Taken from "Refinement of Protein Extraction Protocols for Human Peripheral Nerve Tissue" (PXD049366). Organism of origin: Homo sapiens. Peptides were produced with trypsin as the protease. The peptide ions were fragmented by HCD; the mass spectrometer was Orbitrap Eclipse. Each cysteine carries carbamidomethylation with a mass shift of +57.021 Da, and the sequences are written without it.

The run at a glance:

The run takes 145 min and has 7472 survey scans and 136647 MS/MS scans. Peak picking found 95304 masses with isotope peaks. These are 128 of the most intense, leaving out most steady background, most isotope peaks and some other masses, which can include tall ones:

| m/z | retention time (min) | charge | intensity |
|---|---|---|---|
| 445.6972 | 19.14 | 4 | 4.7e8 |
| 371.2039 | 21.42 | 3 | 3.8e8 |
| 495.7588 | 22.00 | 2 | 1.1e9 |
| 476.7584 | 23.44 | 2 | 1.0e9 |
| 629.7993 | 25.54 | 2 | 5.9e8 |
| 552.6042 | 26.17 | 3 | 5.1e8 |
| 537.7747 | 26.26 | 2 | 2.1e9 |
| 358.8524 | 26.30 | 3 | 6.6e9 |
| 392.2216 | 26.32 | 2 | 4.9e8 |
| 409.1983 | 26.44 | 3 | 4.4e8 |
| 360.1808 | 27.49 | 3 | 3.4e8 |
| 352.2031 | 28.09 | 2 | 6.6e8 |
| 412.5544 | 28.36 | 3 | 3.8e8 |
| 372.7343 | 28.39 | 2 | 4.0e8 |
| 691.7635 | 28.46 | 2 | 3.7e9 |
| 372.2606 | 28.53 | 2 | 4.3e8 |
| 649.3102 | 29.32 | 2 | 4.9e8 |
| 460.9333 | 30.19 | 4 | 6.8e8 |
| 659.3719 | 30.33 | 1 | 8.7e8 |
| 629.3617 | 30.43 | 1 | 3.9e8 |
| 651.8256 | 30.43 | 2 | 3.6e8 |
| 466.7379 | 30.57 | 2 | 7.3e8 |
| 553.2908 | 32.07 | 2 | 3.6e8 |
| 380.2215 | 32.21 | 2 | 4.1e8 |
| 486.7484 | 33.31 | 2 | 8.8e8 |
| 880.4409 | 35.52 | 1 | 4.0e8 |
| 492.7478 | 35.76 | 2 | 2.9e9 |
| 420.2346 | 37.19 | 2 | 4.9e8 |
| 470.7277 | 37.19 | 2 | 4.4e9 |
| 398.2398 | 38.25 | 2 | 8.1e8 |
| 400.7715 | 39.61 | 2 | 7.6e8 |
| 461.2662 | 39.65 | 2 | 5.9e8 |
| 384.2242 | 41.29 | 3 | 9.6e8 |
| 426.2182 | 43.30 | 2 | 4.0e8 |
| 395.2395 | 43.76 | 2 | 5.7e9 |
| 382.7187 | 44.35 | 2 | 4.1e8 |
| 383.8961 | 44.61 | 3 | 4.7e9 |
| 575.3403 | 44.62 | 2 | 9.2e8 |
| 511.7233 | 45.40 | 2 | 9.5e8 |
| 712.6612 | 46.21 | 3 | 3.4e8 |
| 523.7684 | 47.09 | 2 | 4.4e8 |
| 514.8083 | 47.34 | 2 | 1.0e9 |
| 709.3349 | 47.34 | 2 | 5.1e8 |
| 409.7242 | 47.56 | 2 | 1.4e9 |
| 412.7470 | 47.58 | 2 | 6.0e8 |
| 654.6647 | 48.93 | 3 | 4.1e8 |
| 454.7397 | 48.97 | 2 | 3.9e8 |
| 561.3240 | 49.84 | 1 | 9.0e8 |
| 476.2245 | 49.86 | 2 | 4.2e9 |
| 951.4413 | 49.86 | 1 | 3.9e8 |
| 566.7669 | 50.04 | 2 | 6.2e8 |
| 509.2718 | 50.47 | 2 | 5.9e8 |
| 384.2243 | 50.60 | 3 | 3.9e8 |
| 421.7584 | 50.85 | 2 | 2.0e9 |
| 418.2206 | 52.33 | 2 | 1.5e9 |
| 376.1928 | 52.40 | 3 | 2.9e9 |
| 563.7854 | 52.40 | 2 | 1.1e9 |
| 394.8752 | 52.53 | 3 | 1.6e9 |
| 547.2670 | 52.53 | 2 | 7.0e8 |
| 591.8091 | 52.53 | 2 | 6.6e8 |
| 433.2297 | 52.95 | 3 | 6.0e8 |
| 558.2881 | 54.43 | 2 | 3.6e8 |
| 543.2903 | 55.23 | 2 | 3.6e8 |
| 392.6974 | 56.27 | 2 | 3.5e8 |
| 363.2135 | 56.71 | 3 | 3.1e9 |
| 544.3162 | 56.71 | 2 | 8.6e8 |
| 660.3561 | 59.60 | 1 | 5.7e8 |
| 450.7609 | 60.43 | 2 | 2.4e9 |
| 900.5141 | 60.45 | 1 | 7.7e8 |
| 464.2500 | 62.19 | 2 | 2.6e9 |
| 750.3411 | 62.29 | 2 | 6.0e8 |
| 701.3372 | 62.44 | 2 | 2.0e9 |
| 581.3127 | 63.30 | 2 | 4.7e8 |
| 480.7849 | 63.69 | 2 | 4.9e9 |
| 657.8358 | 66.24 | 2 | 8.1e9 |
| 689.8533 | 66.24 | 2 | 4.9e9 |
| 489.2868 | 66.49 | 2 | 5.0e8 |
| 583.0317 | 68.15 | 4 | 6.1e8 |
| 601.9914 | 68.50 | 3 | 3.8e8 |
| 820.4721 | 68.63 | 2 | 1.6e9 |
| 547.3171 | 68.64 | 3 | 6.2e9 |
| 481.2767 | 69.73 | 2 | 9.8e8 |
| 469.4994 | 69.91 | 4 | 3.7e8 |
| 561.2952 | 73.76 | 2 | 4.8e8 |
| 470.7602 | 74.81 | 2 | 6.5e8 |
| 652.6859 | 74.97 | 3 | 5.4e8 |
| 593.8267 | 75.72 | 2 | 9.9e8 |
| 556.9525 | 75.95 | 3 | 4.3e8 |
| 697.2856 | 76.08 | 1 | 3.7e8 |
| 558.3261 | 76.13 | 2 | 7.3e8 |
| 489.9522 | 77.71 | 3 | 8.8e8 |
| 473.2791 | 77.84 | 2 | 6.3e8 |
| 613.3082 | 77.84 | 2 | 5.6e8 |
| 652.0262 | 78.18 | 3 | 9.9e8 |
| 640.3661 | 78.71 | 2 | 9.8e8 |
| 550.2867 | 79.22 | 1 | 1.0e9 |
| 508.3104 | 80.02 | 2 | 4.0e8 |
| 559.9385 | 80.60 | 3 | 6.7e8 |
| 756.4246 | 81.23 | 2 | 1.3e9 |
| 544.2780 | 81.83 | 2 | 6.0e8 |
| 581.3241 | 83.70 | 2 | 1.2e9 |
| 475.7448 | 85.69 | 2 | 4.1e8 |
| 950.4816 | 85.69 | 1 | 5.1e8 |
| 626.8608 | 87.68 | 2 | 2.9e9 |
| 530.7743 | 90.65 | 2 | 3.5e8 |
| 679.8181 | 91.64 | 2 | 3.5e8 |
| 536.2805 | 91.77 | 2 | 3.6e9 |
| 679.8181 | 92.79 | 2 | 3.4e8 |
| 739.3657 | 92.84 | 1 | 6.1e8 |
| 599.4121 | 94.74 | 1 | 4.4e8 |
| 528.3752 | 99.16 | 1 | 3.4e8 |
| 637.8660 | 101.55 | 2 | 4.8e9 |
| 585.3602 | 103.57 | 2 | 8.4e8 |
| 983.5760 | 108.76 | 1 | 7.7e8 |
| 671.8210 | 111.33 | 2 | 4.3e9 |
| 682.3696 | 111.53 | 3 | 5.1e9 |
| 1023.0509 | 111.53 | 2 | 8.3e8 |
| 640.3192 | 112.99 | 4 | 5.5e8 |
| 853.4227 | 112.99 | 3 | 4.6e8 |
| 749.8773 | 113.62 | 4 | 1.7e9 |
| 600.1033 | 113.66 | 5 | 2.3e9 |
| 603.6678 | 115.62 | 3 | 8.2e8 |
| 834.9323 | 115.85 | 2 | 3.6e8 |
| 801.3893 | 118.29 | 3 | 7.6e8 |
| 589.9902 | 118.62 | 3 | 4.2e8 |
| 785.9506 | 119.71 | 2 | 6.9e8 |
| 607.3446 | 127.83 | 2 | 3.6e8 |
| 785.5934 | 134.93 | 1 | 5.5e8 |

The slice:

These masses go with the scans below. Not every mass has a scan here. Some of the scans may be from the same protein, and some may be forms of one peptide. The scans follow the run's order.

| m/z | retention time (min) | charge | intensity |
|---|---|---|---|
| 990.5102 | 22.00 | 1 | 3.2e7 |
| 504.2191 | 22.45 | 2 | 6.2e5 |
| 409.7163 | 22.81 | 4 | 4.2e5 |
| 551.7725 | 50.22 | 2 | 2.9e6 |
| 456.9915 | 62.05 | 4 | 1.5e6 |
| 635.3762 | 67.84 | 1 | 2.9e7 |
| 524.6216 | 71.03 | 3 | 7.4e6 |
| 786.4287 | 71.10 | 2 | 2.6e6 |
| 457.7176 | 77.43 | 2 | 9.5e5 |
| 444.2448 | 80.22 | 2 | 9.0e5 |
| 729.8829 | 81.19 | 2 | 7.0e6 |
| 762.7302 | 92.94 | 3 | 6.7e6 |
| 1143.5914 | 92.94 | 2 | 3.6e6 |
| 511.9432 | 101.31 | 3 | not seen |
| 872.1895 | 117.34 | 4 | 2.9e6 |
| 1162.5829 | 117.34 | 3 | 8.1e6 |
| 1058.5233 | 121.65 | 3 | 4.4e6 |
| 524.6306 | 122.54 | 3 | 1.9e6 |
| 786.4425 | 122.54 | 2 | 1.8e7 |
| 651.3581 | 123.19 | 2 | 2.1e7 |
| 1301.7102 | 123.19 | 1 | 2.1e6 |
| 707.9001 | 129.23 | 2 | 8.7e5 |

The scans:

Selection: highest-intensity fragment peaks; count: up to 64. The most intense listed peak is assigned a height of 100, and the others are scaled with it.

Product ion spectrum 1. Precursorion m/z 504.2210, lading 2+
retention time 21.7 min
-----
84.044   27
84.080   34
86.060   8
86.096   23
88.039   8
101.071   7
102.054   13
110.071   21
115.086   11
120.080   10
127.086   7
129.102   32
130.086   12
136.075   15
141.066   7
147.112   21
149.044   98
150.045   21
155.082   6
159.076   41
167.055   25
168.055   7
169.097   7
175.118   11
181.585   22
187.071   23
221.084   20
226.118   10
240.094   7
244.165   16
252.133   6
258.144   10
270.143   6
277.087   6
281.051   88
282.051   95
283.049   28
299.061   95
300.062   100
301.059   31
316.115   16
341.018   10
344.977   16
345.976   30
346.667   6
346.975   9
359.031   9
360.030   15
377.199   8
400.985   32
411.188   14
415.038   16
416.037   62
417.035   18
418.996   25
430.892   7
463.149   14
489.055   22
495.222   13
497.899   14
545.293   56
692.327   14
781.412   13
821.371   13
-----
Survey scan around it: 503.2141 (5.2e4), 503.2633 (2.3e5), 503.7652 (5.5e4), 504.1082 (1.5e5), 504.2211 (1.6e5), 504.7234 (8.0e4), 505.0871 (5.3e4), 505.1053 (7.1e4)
Putative peptide: DAEM(ox)PATEK (firm)
Peak annotations:
| m/z | ion |
|---|---|
| 147.112 | y1 |
| 377.199 | y3 |
| 545.293 | y5 |
| 692.327 | y6 |
| 346.667 | y6 2+ |
| 821.371 | y7 |
| 411.188 | y7 2+ |
| 187.071 | b2 |
| 316.115 | b3 |
| 463.149 | b4 |
| 129.102 | y1-H2O |
| 130.086 | y1-NH3 |
| 258.144 | y2-H2O |
| 88.039 | a1 |
| 159.076 | a2 |
| 84.044 | E-H2O immonium |
| 84.080 | K-NH3 immonium |
| 102.054 | E immonium |

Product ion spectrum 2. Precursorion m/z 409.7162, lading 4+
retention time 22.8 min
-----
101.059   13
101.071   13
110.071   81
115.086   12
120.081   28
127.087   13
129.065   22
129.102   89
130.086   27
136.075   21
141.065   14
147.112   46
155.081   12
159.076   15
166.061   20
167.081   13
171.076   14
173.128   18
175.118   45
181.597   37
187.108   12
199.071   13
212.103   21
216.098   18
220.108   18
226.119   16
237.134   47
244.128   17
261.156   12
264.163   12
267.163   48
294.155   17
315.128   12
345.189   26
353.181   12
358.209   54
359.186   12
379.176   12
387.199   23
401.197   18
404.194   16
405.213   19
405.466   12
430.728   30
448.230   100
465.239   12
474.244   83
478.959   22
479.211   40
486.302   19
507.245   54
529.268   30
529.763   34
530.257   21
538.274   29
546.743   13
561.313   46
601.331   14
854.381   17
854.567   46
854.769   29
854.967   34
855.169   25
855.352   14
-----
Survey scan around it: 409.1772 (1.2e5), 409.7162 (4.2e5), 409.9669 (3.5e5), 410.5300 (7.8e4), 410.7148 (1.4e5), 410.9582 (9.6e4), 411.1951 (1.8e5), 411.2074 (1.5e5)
Putative peptide: VHGPGIQSGTTN(deam)KPNK (firm)
Peak annotations:
| m/z | ion |
|---|---|
| 147.112 | y1 |
| 261.156 | y2 |
| 358.209 | y3 |
| 486.302 | y4 |
| 601.331 | y5 |
| 430.728 | y8 2+ |
| 474.244 | y9 2+ |
| 538.274 | y10 2+ |
| 359.186 | y10 3+ |
| 237.134 | b2 |
| 294.155 | b3 |
| 448.230 | b5 |
| 561.313 | b6 |
| 345.189 | b7 2+ |
| 129.102 | y1-H2O |
| 130.086 | y1-NH3 |
| 244.128 | y2-NH3 |
| 465.239 | y9-H2O 2+ |
| 529.268 | y10-H2O 2+ |
| 529.763 | y10-NH3 2+ |
| 405.213 | prec-H2O 4+ |
| 405.466 | prec-NH3 4+ |
| 127.087 | int(GP-CO) |
| 141.065 | int(GT-H2O) |
| 155.081 | int(GP) |
| 159.076 | int(GT) |
| 212.103 | int(PN) |
| 216.098 | int(QS) |
| 101.071 | Q immonium |
| 110.071 | H immonium |

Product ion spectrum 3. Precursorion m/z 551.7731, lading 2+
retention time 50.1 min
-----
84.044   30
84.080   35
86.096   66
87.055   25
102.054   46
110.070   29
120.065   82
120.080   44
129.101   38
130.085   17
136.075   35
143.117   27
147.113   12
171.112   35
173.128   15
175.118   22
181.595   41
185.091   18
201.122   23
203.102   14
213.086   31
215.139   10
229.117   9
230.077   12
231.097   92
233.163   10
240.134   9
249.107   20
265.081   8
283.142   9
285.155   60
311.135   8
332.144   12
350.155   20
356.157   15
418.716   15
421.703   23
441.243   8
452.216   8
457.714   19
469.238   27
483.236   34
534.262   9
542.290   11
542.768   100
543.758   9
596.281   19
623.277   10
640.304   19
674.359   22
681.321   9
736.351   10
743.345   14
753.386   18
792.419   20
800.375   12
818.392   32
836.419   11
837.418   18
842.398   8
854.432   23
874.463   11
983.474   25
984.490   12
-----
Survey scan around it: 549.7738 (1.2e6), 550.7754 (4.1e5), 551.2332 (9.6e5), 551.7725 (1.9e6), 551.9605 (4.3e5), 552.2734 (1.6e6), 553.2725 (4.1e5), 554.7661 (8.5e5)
Putative peptide: VANPSGNLTET (firm)
Peak annotations:
| m/z | ion |
|---|---|
| 120.065 | y1 |
| 249.107 | y2 |
| 350.155 | y3 |
| 818.392 | y8 |
| 171.112 | b2 |
| 285.155 | b3 |
| 469.238 | b5 |
| 640.304 | b7 |
| 753.386 | b8 |
| 854.432 | b9 |
| 983.474 | b10 |
| 102.054 | y1-H2O |
| 231.097 | y2-H2O |
| 332.144 | y3-H2O |
| 800.375 | y8-H2O |
| 452.216 | b5-NH3 |
| 623.277 | b7-NH3 |
| 836.419 | b9-H2O |
| 143.117 | a2 |
| 441.243 | a5 |
| 542.768 | prec-H2O 2+ |
| 185.091 | int(PS) |
| 215.139 | int(LT) |
| 356.157 | int(NPSG) |
| 84.044 | E-H2O immonium |
| 86.096 | L/I immonium |
| 87.055 | N immonium |

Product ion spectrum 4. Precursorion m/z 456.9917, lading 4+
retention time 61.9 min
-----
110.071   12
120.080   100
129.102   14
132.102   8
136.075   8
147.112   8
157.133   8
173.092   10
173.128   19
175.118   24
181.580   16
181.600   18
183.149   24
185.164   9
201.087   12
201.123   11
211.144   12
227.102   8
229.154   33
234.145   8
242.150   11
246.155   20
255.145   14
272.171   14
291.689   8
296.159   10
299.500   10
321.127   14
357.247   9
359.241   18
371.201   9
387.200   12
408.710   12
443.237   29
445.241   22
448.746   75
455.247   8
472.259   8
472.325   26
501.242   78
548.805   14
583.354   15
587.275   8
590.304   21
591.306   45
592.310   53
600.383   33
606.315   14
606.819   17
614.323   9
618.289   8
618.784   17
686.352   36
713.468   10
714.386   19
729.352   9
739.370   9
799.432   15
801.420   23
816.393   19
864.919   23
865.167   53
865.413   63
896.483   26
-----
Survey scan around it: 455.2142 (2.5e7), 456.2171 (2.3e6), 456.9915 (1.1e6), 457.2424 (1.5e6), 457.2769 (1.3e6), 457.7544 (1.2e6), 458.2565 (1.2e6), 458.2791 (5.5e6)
Putative peptide: RETNLDSLPLVDTHSK (firm)
Peak annotations:
| m/z | ion |
|---|---|
| 147.112 | y1 |
| 234.145 | y2 |
| 371.201 | y3 |
| 472.259 | y4 |
| 587.275 | y5 |
| 686.352 | y6 |
| 799.432 | y7 |
| 896.483 | y8 |
| 448.746 | y8 2+ |
| 299.500 | y8 3+ |
| 548.805 | y10 2+ |
| 606.315 | y11 2+ |
| 387.200 | b3 |
| 501.242 | b4 |
| 614.323 | b5 |
| 729.352 | b6 |
| 816.393 | b7 |
| 129.102 | y1-H2O |
| 110.071 | H immonium |
| 606.819 | y11 2+ iso1 |

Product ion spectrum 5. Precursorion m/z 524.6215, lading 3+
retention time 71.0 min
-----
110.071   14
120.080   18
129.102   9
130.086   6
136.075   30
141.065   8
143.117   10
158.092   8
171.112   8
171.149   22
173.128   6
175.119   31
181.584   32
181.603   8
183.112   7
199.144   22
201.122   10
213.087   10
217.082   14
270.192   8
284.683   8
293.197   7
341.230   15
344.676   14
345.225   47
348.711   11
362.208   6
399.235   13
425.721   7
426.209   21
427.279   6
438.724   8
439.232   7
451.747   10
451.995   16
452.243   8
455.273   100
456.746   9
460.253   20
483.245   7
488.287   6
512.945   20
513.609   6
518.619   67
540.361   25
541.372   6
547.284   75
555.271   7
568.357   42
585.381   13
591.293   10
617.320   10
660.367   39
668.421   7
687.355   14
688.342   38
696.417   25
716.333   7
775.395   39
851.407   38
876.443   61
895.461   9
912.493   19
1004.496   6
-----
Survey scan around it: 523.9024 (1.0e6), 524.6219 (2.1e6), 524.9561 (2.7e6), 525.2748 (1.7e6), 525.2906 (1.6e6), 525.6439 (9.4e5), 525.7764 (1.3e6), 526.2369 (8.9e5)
Putative peptide: RIANLQTDLSDGLR (firm)
Peak annotations:
| m/z | ion |
|---|---|
| 175.119 | y1 |
| 345.225 | y3 |
| 460.253 | y4 |
| 547.284 | y5 |
| 660.367 | y6 |
| 775.395 | y7 |
| 876.443 | y8 |
| 438.724 | y8 2+ |
| 1004.496 | y9 |
| 270.192 | b2 |
| 341.230 | b3 |
| 455.273 | b4 |
| 568.357 | b5 |
| 284.683 | b5 2+ |
| 696.417 | b6 |
| 348.711 | b6 2+ |
| 399.235 | b7 2+ |
| 912.493 | b8 |
| 456.746 | b8 2+ |
| 158.092 | y1-NH3 |
| 895.461 | b8-NH3 |
| 427.279 | a4 |
| 540.361 | a5 |
| 668.421 | a6 |
| 518.619 | prec-H2O 3+ |
| 143.117 | int(GL-CO) |
| 171.112 | int(GL) |
| 173.128 | int(LS-CO) |
| 183.112 | int(LS-H2O) |
| 201.122 | int(LS) |
| 217.082 | int(TD) |

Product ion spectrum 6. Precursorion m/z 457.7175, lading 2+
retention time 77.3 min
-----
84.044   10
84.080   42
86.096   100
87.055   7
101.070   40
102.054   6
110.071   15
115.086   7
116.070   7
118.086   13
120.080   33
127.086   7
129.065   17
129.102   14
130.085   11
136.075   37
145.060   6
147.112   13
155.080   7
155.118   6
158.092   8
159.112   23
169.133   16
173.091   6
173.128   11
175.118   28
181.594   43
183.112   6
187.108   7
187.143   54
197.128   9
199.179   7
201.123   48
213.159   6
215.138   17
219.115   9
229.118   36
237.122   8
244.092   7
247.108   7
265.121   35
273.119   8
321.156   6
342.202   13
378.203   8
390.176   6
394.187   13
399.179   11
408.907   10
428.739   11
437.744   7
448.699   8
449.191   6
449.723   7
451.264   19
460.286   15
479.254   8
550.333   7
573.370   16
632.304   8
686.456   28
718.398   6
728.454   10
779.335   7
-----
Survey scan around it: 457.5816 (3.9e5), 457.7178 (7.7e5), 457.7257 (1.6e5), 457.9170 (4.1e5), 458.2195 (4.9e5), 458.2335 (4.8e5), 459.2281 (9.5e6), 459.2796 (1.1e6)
Putative peptide: GAGSYTIM(ox)V (good)
Peak annotations:
| m/z | ion |
|---|---|
| 118.086 | y1 |
| 265.121 | y2 |
| 378.203 | y3 |
| 479.254 | y4 |
| 129.065 | b2 |
| 273.119 | b4 |
| 201.123 | y2-CH4SO |
| 247.108 | y2-H2O |
| 632.304 | b7-H2O |
| 779.335 | b8-H2O |
| 101.070 | a2 |
| 158.092 | a3 |
| 86.096 | L/I immonium |
| 136.075 | Y immonium |

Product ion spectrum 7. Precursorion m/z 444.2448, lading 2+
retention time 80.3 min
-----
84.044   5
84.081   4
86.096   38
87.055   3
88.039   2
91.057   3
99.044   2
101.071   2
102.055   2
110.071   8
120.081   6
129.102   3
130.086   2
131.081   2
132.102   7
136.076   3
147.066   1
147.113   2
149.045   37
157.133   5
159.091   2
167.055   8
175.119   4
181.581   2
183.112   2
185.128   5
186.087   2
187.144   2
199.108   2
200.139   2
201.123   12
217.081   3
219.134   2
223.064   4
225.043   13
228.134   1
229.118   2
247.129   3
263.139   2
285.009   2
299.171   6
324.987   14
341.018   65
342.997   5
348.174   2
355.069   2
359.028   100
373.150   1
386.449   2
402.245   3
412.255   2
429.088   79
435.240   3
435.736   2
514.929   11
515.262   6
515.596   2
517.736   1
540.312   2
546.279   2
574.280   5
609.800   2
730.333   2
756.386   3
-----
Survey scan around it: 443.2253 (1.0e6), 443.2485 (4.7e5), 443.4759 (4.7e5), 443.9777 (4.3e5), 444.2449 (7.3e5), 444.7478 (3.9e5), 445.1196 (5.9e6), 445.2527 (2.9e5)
Putative peptide: IANLQTDL (fair)
Peak annotations:
| m/z | ion |
|---|---|
| 132.102 | y1 |
| 247.129 | y2 |
| 348.174 | y3 |
| 185.128 | b2 |
| 299.171 | b3 |
| 412.255 | b4 |
| 540.312 | b5 |
| 756.386 | b7 |
| 229.118 | y2-H2O |
| 157.133 | a2 |
| 435.240 | prec-H2O 2+ |
| 84.044 | Q-NH3 immonium |
| 86.096 | L/I immonium |
| 87.055 | N immonium |
| 88.039 | D immonium |
| 101.071 | Q immonium |

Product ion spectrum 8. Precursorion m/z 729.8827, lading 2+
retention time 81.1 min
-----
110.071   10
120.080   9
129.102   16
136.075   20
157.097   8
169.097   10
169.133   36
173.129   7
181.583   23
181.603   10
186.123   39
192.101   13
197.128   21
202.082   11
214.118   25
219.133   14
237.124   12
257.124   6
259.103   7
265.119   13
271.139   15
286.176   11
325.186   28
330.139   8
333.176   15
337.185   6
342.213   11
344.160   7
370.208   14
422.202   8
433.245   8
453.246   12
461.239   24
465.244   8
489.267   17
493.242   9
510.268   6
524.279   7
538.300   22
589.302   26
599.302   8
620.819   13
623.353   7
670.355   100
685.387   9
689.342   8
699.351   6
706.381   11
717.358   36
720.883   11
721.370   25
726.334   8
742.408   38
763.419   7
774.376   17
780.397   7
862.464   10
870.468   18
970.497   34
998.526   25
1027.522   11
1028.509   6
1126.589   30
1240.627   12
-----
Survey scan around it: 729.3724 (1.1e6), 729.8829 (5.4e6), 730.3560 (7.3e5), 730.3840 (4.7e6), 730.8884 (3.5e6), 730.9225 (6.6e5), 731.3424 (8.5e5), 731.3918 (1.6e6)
Putative peptide: YTPVQQGPVGVNVT (firm)
Peak annotations:
| m/z | ion |
|---|---|
| 219.133 | y2 |
| 333.176 | y3 |
| 489.267 | y5 |
| 685.387 | y7 |
| 742.408 | y8 |
| 870.468 | y9 |
| 998.526 | y10 |
| 265.119 | b2 |
| 461.239 | b4 |
| 589.302 | b5 |
| 717.358 | b6 |
| 774.376 | b7 |
| 970.497 | b9 |
| 1027.522 | b10 |
| 1126.589 | b11 |
| 1240.627 | b12 |
| 344.160 | b3-H2O |
| 699.351 | b6-H2O |
| 237.124 | a2 |
| 433.245 | a4 |
| 720.883 | prec-H2O 2+ |
| 721.370 | prec-NH3 2+ |
| 129.102 | int(VG-CO) |
| 157.097 | int(VG) |
| 169.133 | int(PV-CO) |
| 186.123 | int(VN-CO) |
| 197.128 | int(PV) |
| 214.118 | int(VN) |
| 257.124 | int(QQ) |
| 271.139 | int(GVN) |
| 325.186 | int(PVQ) |
| 370.208 | int(VGVN) |
| 453.246 | int(PVQQ) |
| 510.268 | int(PVQQG) |
| 136.075 | Y immonium |

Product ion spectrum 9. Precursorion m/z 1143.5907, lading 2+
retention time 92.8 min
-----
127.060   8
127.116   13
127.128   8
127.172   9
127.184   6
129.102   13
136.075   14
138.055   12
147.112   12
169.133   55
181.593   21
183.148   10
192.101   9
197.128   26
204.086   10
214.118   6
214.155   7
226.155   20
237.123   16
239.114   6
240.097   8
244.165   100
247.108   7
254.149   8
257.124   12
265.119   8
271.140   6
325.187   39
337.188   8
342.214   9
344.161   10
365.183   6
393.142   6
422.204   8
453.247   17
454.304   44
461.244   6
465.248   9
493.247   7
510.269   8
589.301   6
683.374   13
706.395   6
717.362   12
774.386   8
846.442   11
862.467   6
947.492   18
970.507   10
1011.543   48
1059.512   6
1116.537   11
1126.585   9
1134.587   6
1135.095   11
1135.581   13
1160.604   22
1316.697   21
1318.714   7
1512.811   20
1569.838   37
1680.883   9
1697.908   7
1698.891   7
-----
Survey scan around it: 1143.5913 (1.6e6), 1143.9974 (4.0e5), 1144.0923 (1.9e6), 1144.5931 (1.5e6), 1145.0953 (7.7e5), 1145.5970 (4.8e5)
Against scan 8, the neutral mass is about 827.42 Da heavier. Shared peaks include that scan's b2, b4, b5, b6, b7, b9 and b11. Moved by the same mass: that scan's y3 to 1160.604 (y11 here), y5 to 1316.697 (y13 here), y7 to 1512.811 (y15 here), y8 to 1569.838 (y16 here), y9 to 1697.908 (y17 here).
Putative peptide: YTPVQQGPVGVNVTYGGDPIPK (firm)
Peak annotations:
| m/z | ion |
|---|---|
| 147.112 | y1 |
| 244.165 | y2 |
| 454.304 | y4 |
| 683.374 | y7 |
| 846.442 | y8 |
| 947.492 | y9 |
| 1160.604 | y11 |
| 1316.697 | y13 |
| 1512.811 | y15 |
| 1569.838 | y16 |
| 1697.908 | y17 |
| 1011.543 | y20 2+ |
| 265.119 | b2 |
| 461.244 | b4 |
| 589.301 | b5 |
| 717.362 | b6 |
| 774.386 | b7 |
| 970.507 | b9 |
| 1126.585 | b11 |
| 129.102 | y1-H2O |
| 226.155 | y2-H2O |
| 1680.883 | y17-NH3 |
| 247.108 | b2-H2O |
| 344.161 | b3-H2O |
| 237.123 | a2 |
| 1134.587 | prec-H2O 2+ |
| 1135.095 | prec-NH3 2+ |
| 169.133 | int(PV-CO) |
| 197.128 | int(PV) |
| 254.149 | int(GPV) |
| 257.124 | int(QQ) |
| 271.140 | int(GVN) |
| 325.187 | int(PVQ) |
| 393.142 | int(YGGD) |
| 453.247 | int(PVQQ) |
| 510.269 | int(PVQQG) |
| 136.075 | Y immonium |

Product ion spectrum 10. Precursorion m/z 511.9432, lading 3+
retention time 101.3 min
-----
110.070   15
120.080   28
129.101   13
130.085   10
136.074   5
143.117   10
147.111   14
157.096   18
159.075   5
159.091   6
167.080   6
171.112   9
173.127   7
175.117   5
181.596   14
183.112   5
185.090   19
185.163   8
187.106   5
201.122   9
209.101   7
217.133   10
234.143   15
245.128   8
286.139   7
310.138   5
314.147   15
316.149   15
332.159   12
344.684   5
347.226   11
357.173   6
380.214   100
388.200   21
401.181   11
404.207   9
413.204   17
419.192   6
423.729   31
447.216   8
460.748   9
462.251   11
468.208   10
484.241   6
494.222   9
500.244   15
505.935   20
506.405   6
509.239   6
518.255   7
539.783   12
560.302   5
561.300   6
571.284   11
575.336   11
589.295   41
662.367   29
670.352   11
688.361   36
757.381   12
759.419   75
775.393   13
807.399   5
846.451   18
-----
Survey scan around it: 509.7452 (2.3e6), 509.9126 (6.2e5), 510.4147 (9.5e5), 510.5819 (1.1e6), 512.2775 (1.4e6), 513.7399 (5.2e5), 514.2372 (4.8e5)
Putative peptide: SPFSVAVSPSLDLSK (good); else PSFSVAVSPSLDLSK (speculative)
The order of two neighbouring residues is in doubt.
Peak annotations (top candidate):
| m/z | ion |
|---|---|
| 147.111 | y1 |
| 234.143 | y2 |
| 347.226 | y3 |
| 462.251 | y4 |
| 575.336 | y5 |
| 662.367 | y6 |
| 759.419 | y7 |
| 380.214 | y7 2+ |
| 846.451 | y8 |
| 423.729 | y8 2+ |
| 185.090 | b2 |
| 332.159 | b3 |
| 419.192 | b4 |
| 518.255 | b5 |
| 589.295 | b6 |
| 688.361 | b7 |
| 775.393 | b8 |
| 129.101 | y1-H2O |
| 130.085 | y1-NH3 |
| 167.080 | b2-H2O |
| 314.147 | b3-H2O |
| 401.181 | b4-H2O |
| 500.244 | b5-H2O |
| 571.284 | b6-H2O |
| 670.352 | b7-H2O |
| 757.381 | b8-H2O |
| 157.096 | a2 |
| 561.300 | a6 |
| 505.935 | prec-H2O 3+ |
| 143.117 | int(VA-CO) |
| 171.112 | int(VA) |
| 173.127 | int(SL-CO) |
| 183.112 | int(SL-H2O) |
| 187.106 | int(SV) |
| 201.122 | int(SL) |
| 217.133 | int(PF-CO) |
| 245.128 | int(PF) |
| 316.149 | int(SLD) |
| 120.080 | F immonium |

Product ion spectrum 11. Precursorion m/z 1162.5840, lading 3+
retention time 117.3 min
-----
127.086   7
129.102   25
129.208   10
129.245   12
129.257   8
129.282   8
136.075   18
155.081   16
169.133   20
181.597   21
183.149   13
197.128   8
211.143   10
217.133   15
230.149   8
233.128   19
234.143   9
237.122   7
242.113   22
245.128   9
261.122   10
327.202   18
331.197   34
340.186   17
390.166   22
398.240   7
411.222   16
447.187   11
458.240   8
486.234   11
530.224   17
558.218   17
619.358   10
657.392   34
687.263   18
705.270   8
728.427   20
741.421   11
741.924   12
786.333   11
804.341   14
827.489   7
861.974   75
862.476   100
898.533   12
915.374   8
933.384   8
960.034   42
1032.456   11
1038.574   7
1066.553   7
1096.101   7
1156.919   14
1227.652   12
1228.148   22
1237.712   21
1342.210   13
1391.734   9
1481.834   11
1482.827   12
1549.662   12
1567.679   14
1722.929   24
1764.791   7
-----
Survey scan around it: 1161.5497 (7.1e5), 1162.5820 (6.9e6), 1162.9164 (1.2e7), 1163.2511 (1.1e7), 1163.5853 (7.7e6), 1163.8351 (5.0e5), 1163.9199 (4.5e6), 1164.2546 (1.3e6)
Putative peptide: EEGPYEVEVTYDGVPVPGSPFPLEAVAPTKPSK (good)
Peak annotations:
| m/z | ion |
|---|---|
| 234.143 | y2 |
| 331.197 | y3 |
| 230.149 | y4 2+ |
| 657.392 | y6 |
| 728.427 | y7 |
| 827.489 | y8 |
| 898.533 | y9 |
| 1237.712 | y12 |
| 619.358 | y12 2+ |
| 1481.834 | y14 |
| 741.421 | y14 2+ |
| 1722.929 | y17 |
| 861.974 | y17 2+ |
| 960.034 | y19 2+ |
| 1227.652 | y24 2+ |
| 705.270 | b6 |
| 804.341 | b7 |
| 933.384 | b8 |
| 1032.456 | b9 |
| 1567.679 | b14 |
| 129.102 | y1-H2O |
| 558.218 | b5-H2O |
| 687.263 | b6-H2O |
| 786.333 | b7-H2O |
| 915.374 | b8-H2O |
| 1549.662 | b14-H2O |
| 127.086 | int(GP-CO) |
| 155.081 | int(GP) |
| 169.133 | int(VP-CO) |
| 183.149 | int(PL-CO) |
| 197.128 | int(VP) |
| 211.143 | int(PL) |
| 217.133 | int(PF-CO) |
| 233.128 | int(PY-CO) |
| 242.113 | int(PGS) |
| 245.128 | int(PF) |
| 261.122 | int(PY) |
| 327.202 | int(PTK) |
| 340.186 | int(PLE) |
| 390.166 | int(PYE) |
| 398.240 | int(APTK) |
| 411.222 | int(PLEA) |
| 447.187 | int(EGPY) |
| 486.234 | int(PGSPF) |
| 136.075 | Y immonium |
| 741.924 | y14 2+ iso1 |
| 862.476 | y17 2+ iso1 |
| 1228.148 | y24 2+ iso1 |
| 1482.827 | y14 iso1 |

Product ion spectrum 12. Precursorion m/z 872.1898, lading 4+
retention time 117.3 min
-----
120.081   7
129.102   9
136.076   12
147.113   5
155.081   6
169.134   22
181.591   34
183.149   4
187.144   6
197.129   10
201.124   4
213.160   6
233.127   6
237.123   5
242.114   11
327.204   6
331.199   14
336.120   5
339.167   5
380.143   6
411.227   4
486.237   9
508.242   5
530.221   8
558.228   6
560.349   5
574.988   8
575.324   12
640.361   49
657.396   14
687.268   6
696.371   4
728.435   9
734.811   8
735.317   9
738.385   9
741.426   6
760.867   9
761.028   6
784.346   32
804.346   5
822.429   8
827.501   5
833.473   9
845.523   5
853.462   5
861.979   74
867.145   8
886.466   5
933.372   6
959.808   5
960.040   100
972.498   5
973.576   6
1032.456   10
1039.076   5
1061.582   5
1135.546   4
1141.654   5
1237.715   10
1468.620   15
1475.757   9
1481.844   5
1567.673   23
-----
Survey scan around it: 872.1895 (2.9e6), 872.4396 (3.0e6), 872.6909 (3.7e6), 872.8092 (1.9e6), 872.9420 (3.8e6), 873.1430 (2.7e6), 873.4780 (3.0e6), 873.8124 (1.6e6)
Same neutral mass as scan 11, at another charge and at about the same time. Shared peaks include scan 11's y6, y7, y8, y12, y14, y14 2+, y17 2+ and y19 2+.
Putative peptide: EEGPYEVEVTYDGVPVPGSPFPLEAVAPTKPSK (good)
Peak annotations:
| m/z | ion |
|---|---|
| 147.113 | y1 |
| 331.199 | y3 |
| 657.396 | y6 |
| 728.435 | y7 |
| 827.501 | y8 |
| 1237.715 | y12 |
| 1481.844 | y14 |
| 741.426 | y14 2+ |
| 861.979 | y17 2+ |
| 574.988 | y17 3+ |
| 960.040 | y19 2+ |
| 640.361 | y19 3+ |
| 804.346 | b7 |
| 1032.456 | b9 |
| 1468.620 | b13 |
| 1567.673 | b14 |
| 129.102 | y1-H2O |
| 853.462 | y17-NH3 2+ |
| 687.268 | b6-H2O |
| 155.081 | int(GP) |
| 169.134 | int(VP-CO) |
| 197.129 | int(VP) |
| 201.124 | int(VT) |
| 242.114 | int(PGS) |
| 327.204 | int(PTK) |
| 336.120 | int(YDG) |
| 339.167 | int(PGSP) |
| 411.227 | int(PLEA) |
| 486.237 | int(PGSPF) |
| 120.081 | F immonium |
| 136.076 | Y immonium |
| 575.324 | y17 3+ iso1 |

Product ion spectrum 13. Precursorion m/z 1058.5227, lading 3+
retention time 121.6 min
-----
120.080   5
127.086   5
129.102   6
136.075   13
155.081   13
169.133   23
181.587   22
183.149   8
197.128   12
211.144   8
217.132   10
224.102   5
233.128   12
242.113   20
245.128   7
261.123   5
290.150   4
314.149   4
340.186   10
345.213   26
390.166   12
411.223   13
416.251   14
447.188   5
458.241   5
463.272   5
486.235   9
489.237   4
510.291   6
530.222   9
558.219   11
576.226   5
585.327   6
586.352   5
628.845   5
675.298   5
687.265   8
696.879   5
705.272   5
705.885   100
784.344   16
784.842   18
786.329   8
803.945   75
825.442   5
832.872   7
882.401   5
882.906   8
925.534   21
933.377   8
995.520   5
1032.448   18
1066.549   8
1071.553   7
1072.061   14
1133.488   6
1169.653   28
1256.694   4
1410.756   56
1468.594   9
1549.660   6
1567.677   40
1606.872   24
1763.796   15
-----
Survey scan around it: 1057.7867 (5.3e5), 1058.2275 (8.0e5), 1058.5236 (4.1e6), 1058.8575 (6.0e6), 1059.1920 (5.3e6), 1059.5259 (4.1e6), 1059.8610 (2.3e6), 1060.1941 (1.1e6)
Compared with scan 12, the neutral mass is about 312.18 Da lighter. The peaks in common include that scan's b9, b13 and b14. Shifted by that mass, divided by the ion's charge: scan 12's y6 to 345.213 (y3 here), y7 to 416.251 (y4 here), y12 to 925.534 (y9 here), y14 to 1169.653 (y11 here), y14 2+ to 585.327 (y11 2+ here).
Putative peptide: EEGPYEVEVTYDGVPVPGSPFPLEAVAPTK (good)
Peak annotations:
| m/z | ion |
|---|---|
| 345.213 | y3 |
| 416.251 | y4 |
| 586.352 | y6 |
| 925.534 | y9 |
| 463.272 | y9 2+ |
| 1169.653 | y11 |
| 585.327 | y11 2+ |
| 1256.694 | y12 |
| 628.845 | y12 2+ |
| 1410.756 | y14 |
| 705.885 | y14 2+ |
| 1606.872 | y16 |
| 803.945 | y16 2+ |
| 1071.553 | y21 2+ |
| 576.226 | b5 |
| 705.272 | b6 |
| 933.377 | b8 |
| 1032.448 | b9 |
| 1133.488 | b10 |
| 1468.594 | b13 |
| 1567.677 | b14 |
| 1763.796 | b16 |
| 129.102 | y1-H2O |
| 696.879 | y14-H2O 2+ |
| 558.219 | b5-H2O |
| 687.265 | b6-H2O |
| 786.329 | b7-H2O |
| 1549.660 | b14-H2O |
| 127.086 | int(GP-CO) |
| 155.081 | int(GP) |
| 169.133 | int(VP-CO) |
| 183.149 | int(PL-CO) |
| 197.128 | int(VP) |
| 211.144 | int(PL) |
| 217.132 | int(PF-CO) |
| 224.102 | int(PGS-H2O) |
| 233.128 | int(PY-CO) |
| 242.113 | int(PGS) |
| 245.128 | int(PF) |
| 261.123 | int(PY) |
| 340.186 | int(PLE) |
| 390.166 | int(PYE) |
| 411.223 | int(PLEA) |
| 447.188 | int(EGPY) |
| 486.235 | int(PGSPF) |
| 510.291 | int(PLEAV) |
| 120.080 | F immonium |
| 136.075 | Y immonium |
| 1072.061 | y21 2+ iso1 |

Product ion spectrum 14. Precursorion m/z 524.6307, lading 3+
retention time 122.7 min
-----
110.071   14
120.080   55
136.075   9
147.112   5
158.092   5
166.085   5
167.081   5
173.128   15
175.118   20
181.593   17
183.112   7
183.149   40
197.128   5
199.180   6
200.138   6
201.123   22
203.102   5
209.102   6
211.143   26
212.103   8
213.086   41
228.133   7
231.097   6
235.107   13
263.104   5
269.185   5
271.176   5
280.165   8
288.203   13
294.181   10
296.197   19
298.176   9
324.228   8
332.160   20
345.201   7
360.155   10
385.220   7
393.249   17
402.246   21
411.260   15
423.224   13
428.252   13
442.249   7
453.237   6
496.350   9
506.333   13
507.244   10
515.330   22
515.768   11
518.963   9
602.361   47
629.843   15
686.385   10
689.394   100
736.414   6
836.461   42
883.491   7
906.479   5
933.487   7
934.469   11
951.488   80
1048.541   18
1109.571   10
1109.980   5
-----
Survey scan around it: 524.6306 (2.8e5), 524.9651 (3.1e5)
Putative peptide: ISLPLPN(deam)FSSLNLR (firm)
Peak annotations:
| m/z | ion |
|---|---|
| 175.118 | y1 |
| 288.203 | y2 |
| 402.246 | y3 |
| 515.330 | y4 |
| 602.361 | y5 |
| 689.394 | y6 |
| 345.201 | y6 2+ |
| 836.461 | y7 |
| 951.488 | y8 |
| 1048.541 | y9 |
| 629.843 | y11 2+ |
| 686.385 | y12 2+ |
| 201.123 | b2 |
| 411.260 | b4 |
| 883.491 | b8 |
| 158.092 | y1-NH3 |
| 271.176 | y2-NH3 |
| 385.220 | y3-NH3 |
| 934.469 | y8-NH3 |
| 515.768 | y9-H2O 2+ |
| 183.112 | b2-H2O |
| 296.197 | b3-H2O |
| 393.249 | b4-H2O |
| 506.333 | b5-H2O |
| 173.128 | a2 |
| 183.149 | int(LP-CO) |
| 200.138 | int(LN-CO) |
| 211.143 | int(LP) |
| 213.086 | int(PN(deam)) |
| 228.133 | int(LN) |
| 235.107 | int(FS) |
| 263.104 | int(N(deam)F) |
| 280.165 | int(SLP-H2O) |
| 298.176 | int(SLP) |
| 324.228 | int(LPL) |
| 360.155 | int(PN(deam)F) |
| 423.224 | int(PLPN(deam)) |
| 428.252 | int(SLNL) |
| 120.080 | F immonium |

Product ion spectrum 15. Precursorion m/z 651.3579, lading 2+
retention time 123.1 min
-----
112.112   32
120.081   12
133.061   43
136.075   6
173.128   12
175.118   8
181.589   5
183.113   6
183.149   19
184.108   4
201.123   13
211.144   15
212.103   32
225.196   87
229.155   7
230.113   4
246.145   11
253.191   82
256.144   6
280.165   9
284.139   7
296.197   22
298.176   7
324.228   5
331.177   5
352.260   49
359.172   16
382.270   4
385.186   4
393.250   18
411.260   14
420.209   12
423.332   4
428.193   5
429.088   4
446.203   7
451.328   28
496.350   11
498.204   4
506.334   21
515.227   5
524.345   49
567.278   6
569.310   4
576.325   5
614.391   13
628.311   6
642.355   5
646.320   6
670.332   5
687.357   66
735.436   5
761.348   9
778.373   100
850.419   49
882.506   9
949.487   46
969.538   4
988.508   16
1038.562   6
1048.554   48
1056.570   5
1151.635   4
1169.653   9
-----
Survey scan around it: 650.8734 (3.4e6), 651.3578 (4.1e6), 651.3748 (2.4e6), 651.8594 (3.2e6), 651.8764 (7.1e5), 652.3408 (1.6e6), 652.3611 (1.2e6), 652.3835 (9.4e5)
Against scan 14, the neutral mass is about 270.17 Da lighter. The peaks in common include that scan's b2 and b4. Shifted by that mass: that scan's y9 to 778.373 (y7 here).
Putative peptide: ISLPLPNFSSLN (firm)
Peak annotations:
| m/z | ion |
|---|---|
| 133.061 | y1 |
| 246.145 | y2 |
| 420.209 | y4 |
| 567.278 | y5 |
| 778.373 | y7 |
| 988.508 | y9 |
| 201.123 | b2 |
| 411.260 | b4 |
| 524.345 | b5 |
| 735.436 | b7 |
| 882.506 | b8 |
| 969.538 | b9 |
| 1056.570 | b10 |
| 1169.653 | b11 |
| 761.348 | y7-NH3 |
| 183.113 | b2-H2O |
| 296.197 | b3-H2O |
| 393.250 | b4-H2O |
| 506.334 | b5-H2O |
| 1038.562 | b10-H2O |
| 1151.635 | b11-H2O |
| 173.128 | a2 |
| 496.350 | a5 |
| 642.355 | prec-H2O 2+ |
| 280.165 | int(SLP-H2O) |
| 298.176 | int(SLP) |
| 324.228 | int(LPL) |
| 359.172 | int(PNF) |
| 446.203 | int(PNFS) |
| 569.310 | int(PLPNF) |
| 646.320 | int(PNFSSL) |
| 120.081 | F immonium |

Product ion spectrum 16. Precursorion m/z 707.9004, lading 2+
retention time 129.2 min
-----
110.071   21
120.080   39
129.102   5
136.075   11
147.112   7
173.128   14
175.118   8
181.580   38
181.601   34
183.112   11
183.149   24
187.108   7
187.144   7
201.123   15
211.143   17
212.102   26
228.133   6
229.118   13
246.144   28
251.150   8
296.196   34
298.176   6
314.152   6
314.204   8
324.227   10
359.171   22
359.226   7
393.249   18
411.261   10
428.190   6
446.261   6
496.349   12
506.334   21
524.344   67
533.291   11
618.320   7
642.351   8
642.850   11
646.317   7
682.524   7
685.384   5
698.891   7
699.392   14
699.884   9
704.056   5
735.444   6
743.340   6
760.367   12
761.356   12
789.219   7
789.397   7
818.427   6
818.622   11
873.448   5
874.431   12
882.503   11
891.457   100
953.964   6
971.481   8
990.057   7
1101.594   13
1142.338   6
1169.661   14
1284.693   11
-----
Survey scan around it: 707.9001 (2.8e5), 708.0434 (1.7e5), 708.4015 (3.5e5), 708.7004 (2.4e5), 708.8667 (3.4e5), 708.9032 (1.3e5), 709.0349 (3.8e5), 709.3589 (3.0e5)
Relative to scan 15, this peptide measures about 113.09 Da heavier. Recurring here: that scan's b2, b4, b5, b7, b8 and b11. Shifted by that mass: that scan's y1 to 246.144 (y2 here), y2 to 359.226 (y3 here), y4 to 533.291 (y5 here), y7 to 891.457 (y8 here), y9 to 1101.594 (y10 here).
Putative peptide: ISLPLPNFSSLNL (firm)
Peak annotations:
| m/z | ion |
|---|---|
| 246.144 | y2 |
| 359.226 | y3 |
| 446.261 | y4 |
| 533.291 | y5 |
| 891.457 | y8 |
| 1101.594 | y10 |
| 201.123 | b2 |
| 314.204 | b3 |
| 411.261 | b4 |
| 524.344 | b5 |
| 735.444 | b7 |
| 882.503 | b8 |
| 1169.661 | b11 |
| 228.133 | y2-H2O |
| 229.118 | y2-NH3 |
| 873.448 | y8-H2O |
| 874.431 | y8-NH3 |
| 1284.693 | y12-NH3 |
| 183.112 | b2-H2O |
| 296.196 | b3-H2O |
| 393.249 | b4-H2O |
| 506.334 | b5-H2O |
| 173.128 | a2 |
| 496.349 | a5 |
| 698.891 | prec-H2O 2+ |
| 699.392 | prec-NH3 2+ |
| 183.149 | int(LP-CO) |
| 211.143 | int(LP) |
| 212.102 | int(PN) |
| 298.176 | int(SLP) |
| 324.227 | int(LPL) |
| 359.171 | int(PNF) |
| 646.317 | int(PNFSSL) |
| 120.080 | F immonium |

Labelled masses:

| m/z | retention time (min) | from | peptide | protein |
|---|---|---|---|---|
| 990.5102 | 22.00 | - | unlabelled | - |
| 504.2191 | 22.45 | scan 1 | DAEM(ox)PATEK | FLNA |
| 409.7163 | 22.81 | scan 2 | VHGPGIQSGTTN(deam)KPNK | FLNA |
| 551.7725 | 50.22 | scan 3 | VANPSGNLTET | FLNA |
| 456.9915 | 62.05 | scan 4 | RETNLDSLPLVDTHSK | VIM |
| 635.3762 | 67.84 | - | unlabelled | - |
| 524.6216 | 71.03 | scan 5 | RIANLQTDLSDGLR | FLNA |
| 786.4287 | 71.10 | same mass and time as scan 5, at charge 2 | RIANLQTDLSDGLR | FLNA |
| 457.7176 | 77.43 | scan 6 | GAGSYTIM(ox)V | FLNA |
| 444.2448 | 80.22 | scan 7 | IANLQTDL (uncertain) | FLNA, if the peptide is right |
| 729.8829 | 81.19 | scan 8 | YTPVQQGPVGVNVT | FLNA |
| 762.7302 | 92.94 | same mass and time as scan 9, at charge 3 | YTPVQQGPVGVNVTYGGDPIPK | FLNA |
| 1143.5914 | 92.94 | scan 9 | YTPVQQGPVGVNVTYGGDPIPK | FLNA |
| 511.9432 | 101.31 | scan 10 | SPFSVAVSPSLDLSK | FLNA |
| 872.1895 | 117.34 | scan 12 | EEGPYEVEVTYDGVPVPGSPFPLEAVAPTKPSK | FLNA |
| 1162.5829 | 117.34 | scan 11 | EEGPYEVEVTYDGVPVPGSPFPLEAVAPTKPSK | FLNA |
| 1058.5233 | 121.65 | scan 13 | EEGPYEVEVTYDGVPVPGSPFPLEAVAPTK | FLNA |
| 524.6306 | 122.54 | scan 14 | ISLPLPN(deam)FSSLNLR | VIM |
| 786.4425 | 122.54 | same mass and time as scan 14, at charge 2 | ISLPLPN(deam)FSSLNLR | VIM |
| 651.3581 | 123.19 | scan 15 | ISLPLPNFSSLN | VIM |
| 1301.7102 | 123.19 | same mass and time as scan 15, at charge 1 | ISLPLPNFSSLN | VIM |
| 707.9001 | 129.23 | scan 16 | ISLPLPNFSSLNL | VIM |

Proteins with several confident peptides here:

- Scans 1, 2, 3, 5, 6, 8, 9, 10, 11, 12 and 13: 10 peptides of Filamin-A (FLNA, P21333). These scans cover residues 25-33, 63-76, 842-850, 937-973, 1037-1069, 1297-1307 and 1360-1375 of its 2647 residues. Scan 7 may belong here too.
- Scans 4, 14, 15 and 16: 4 peptides of Vimentin (VIM, P08670). These scans cover residues 411-439 of its 466 residues.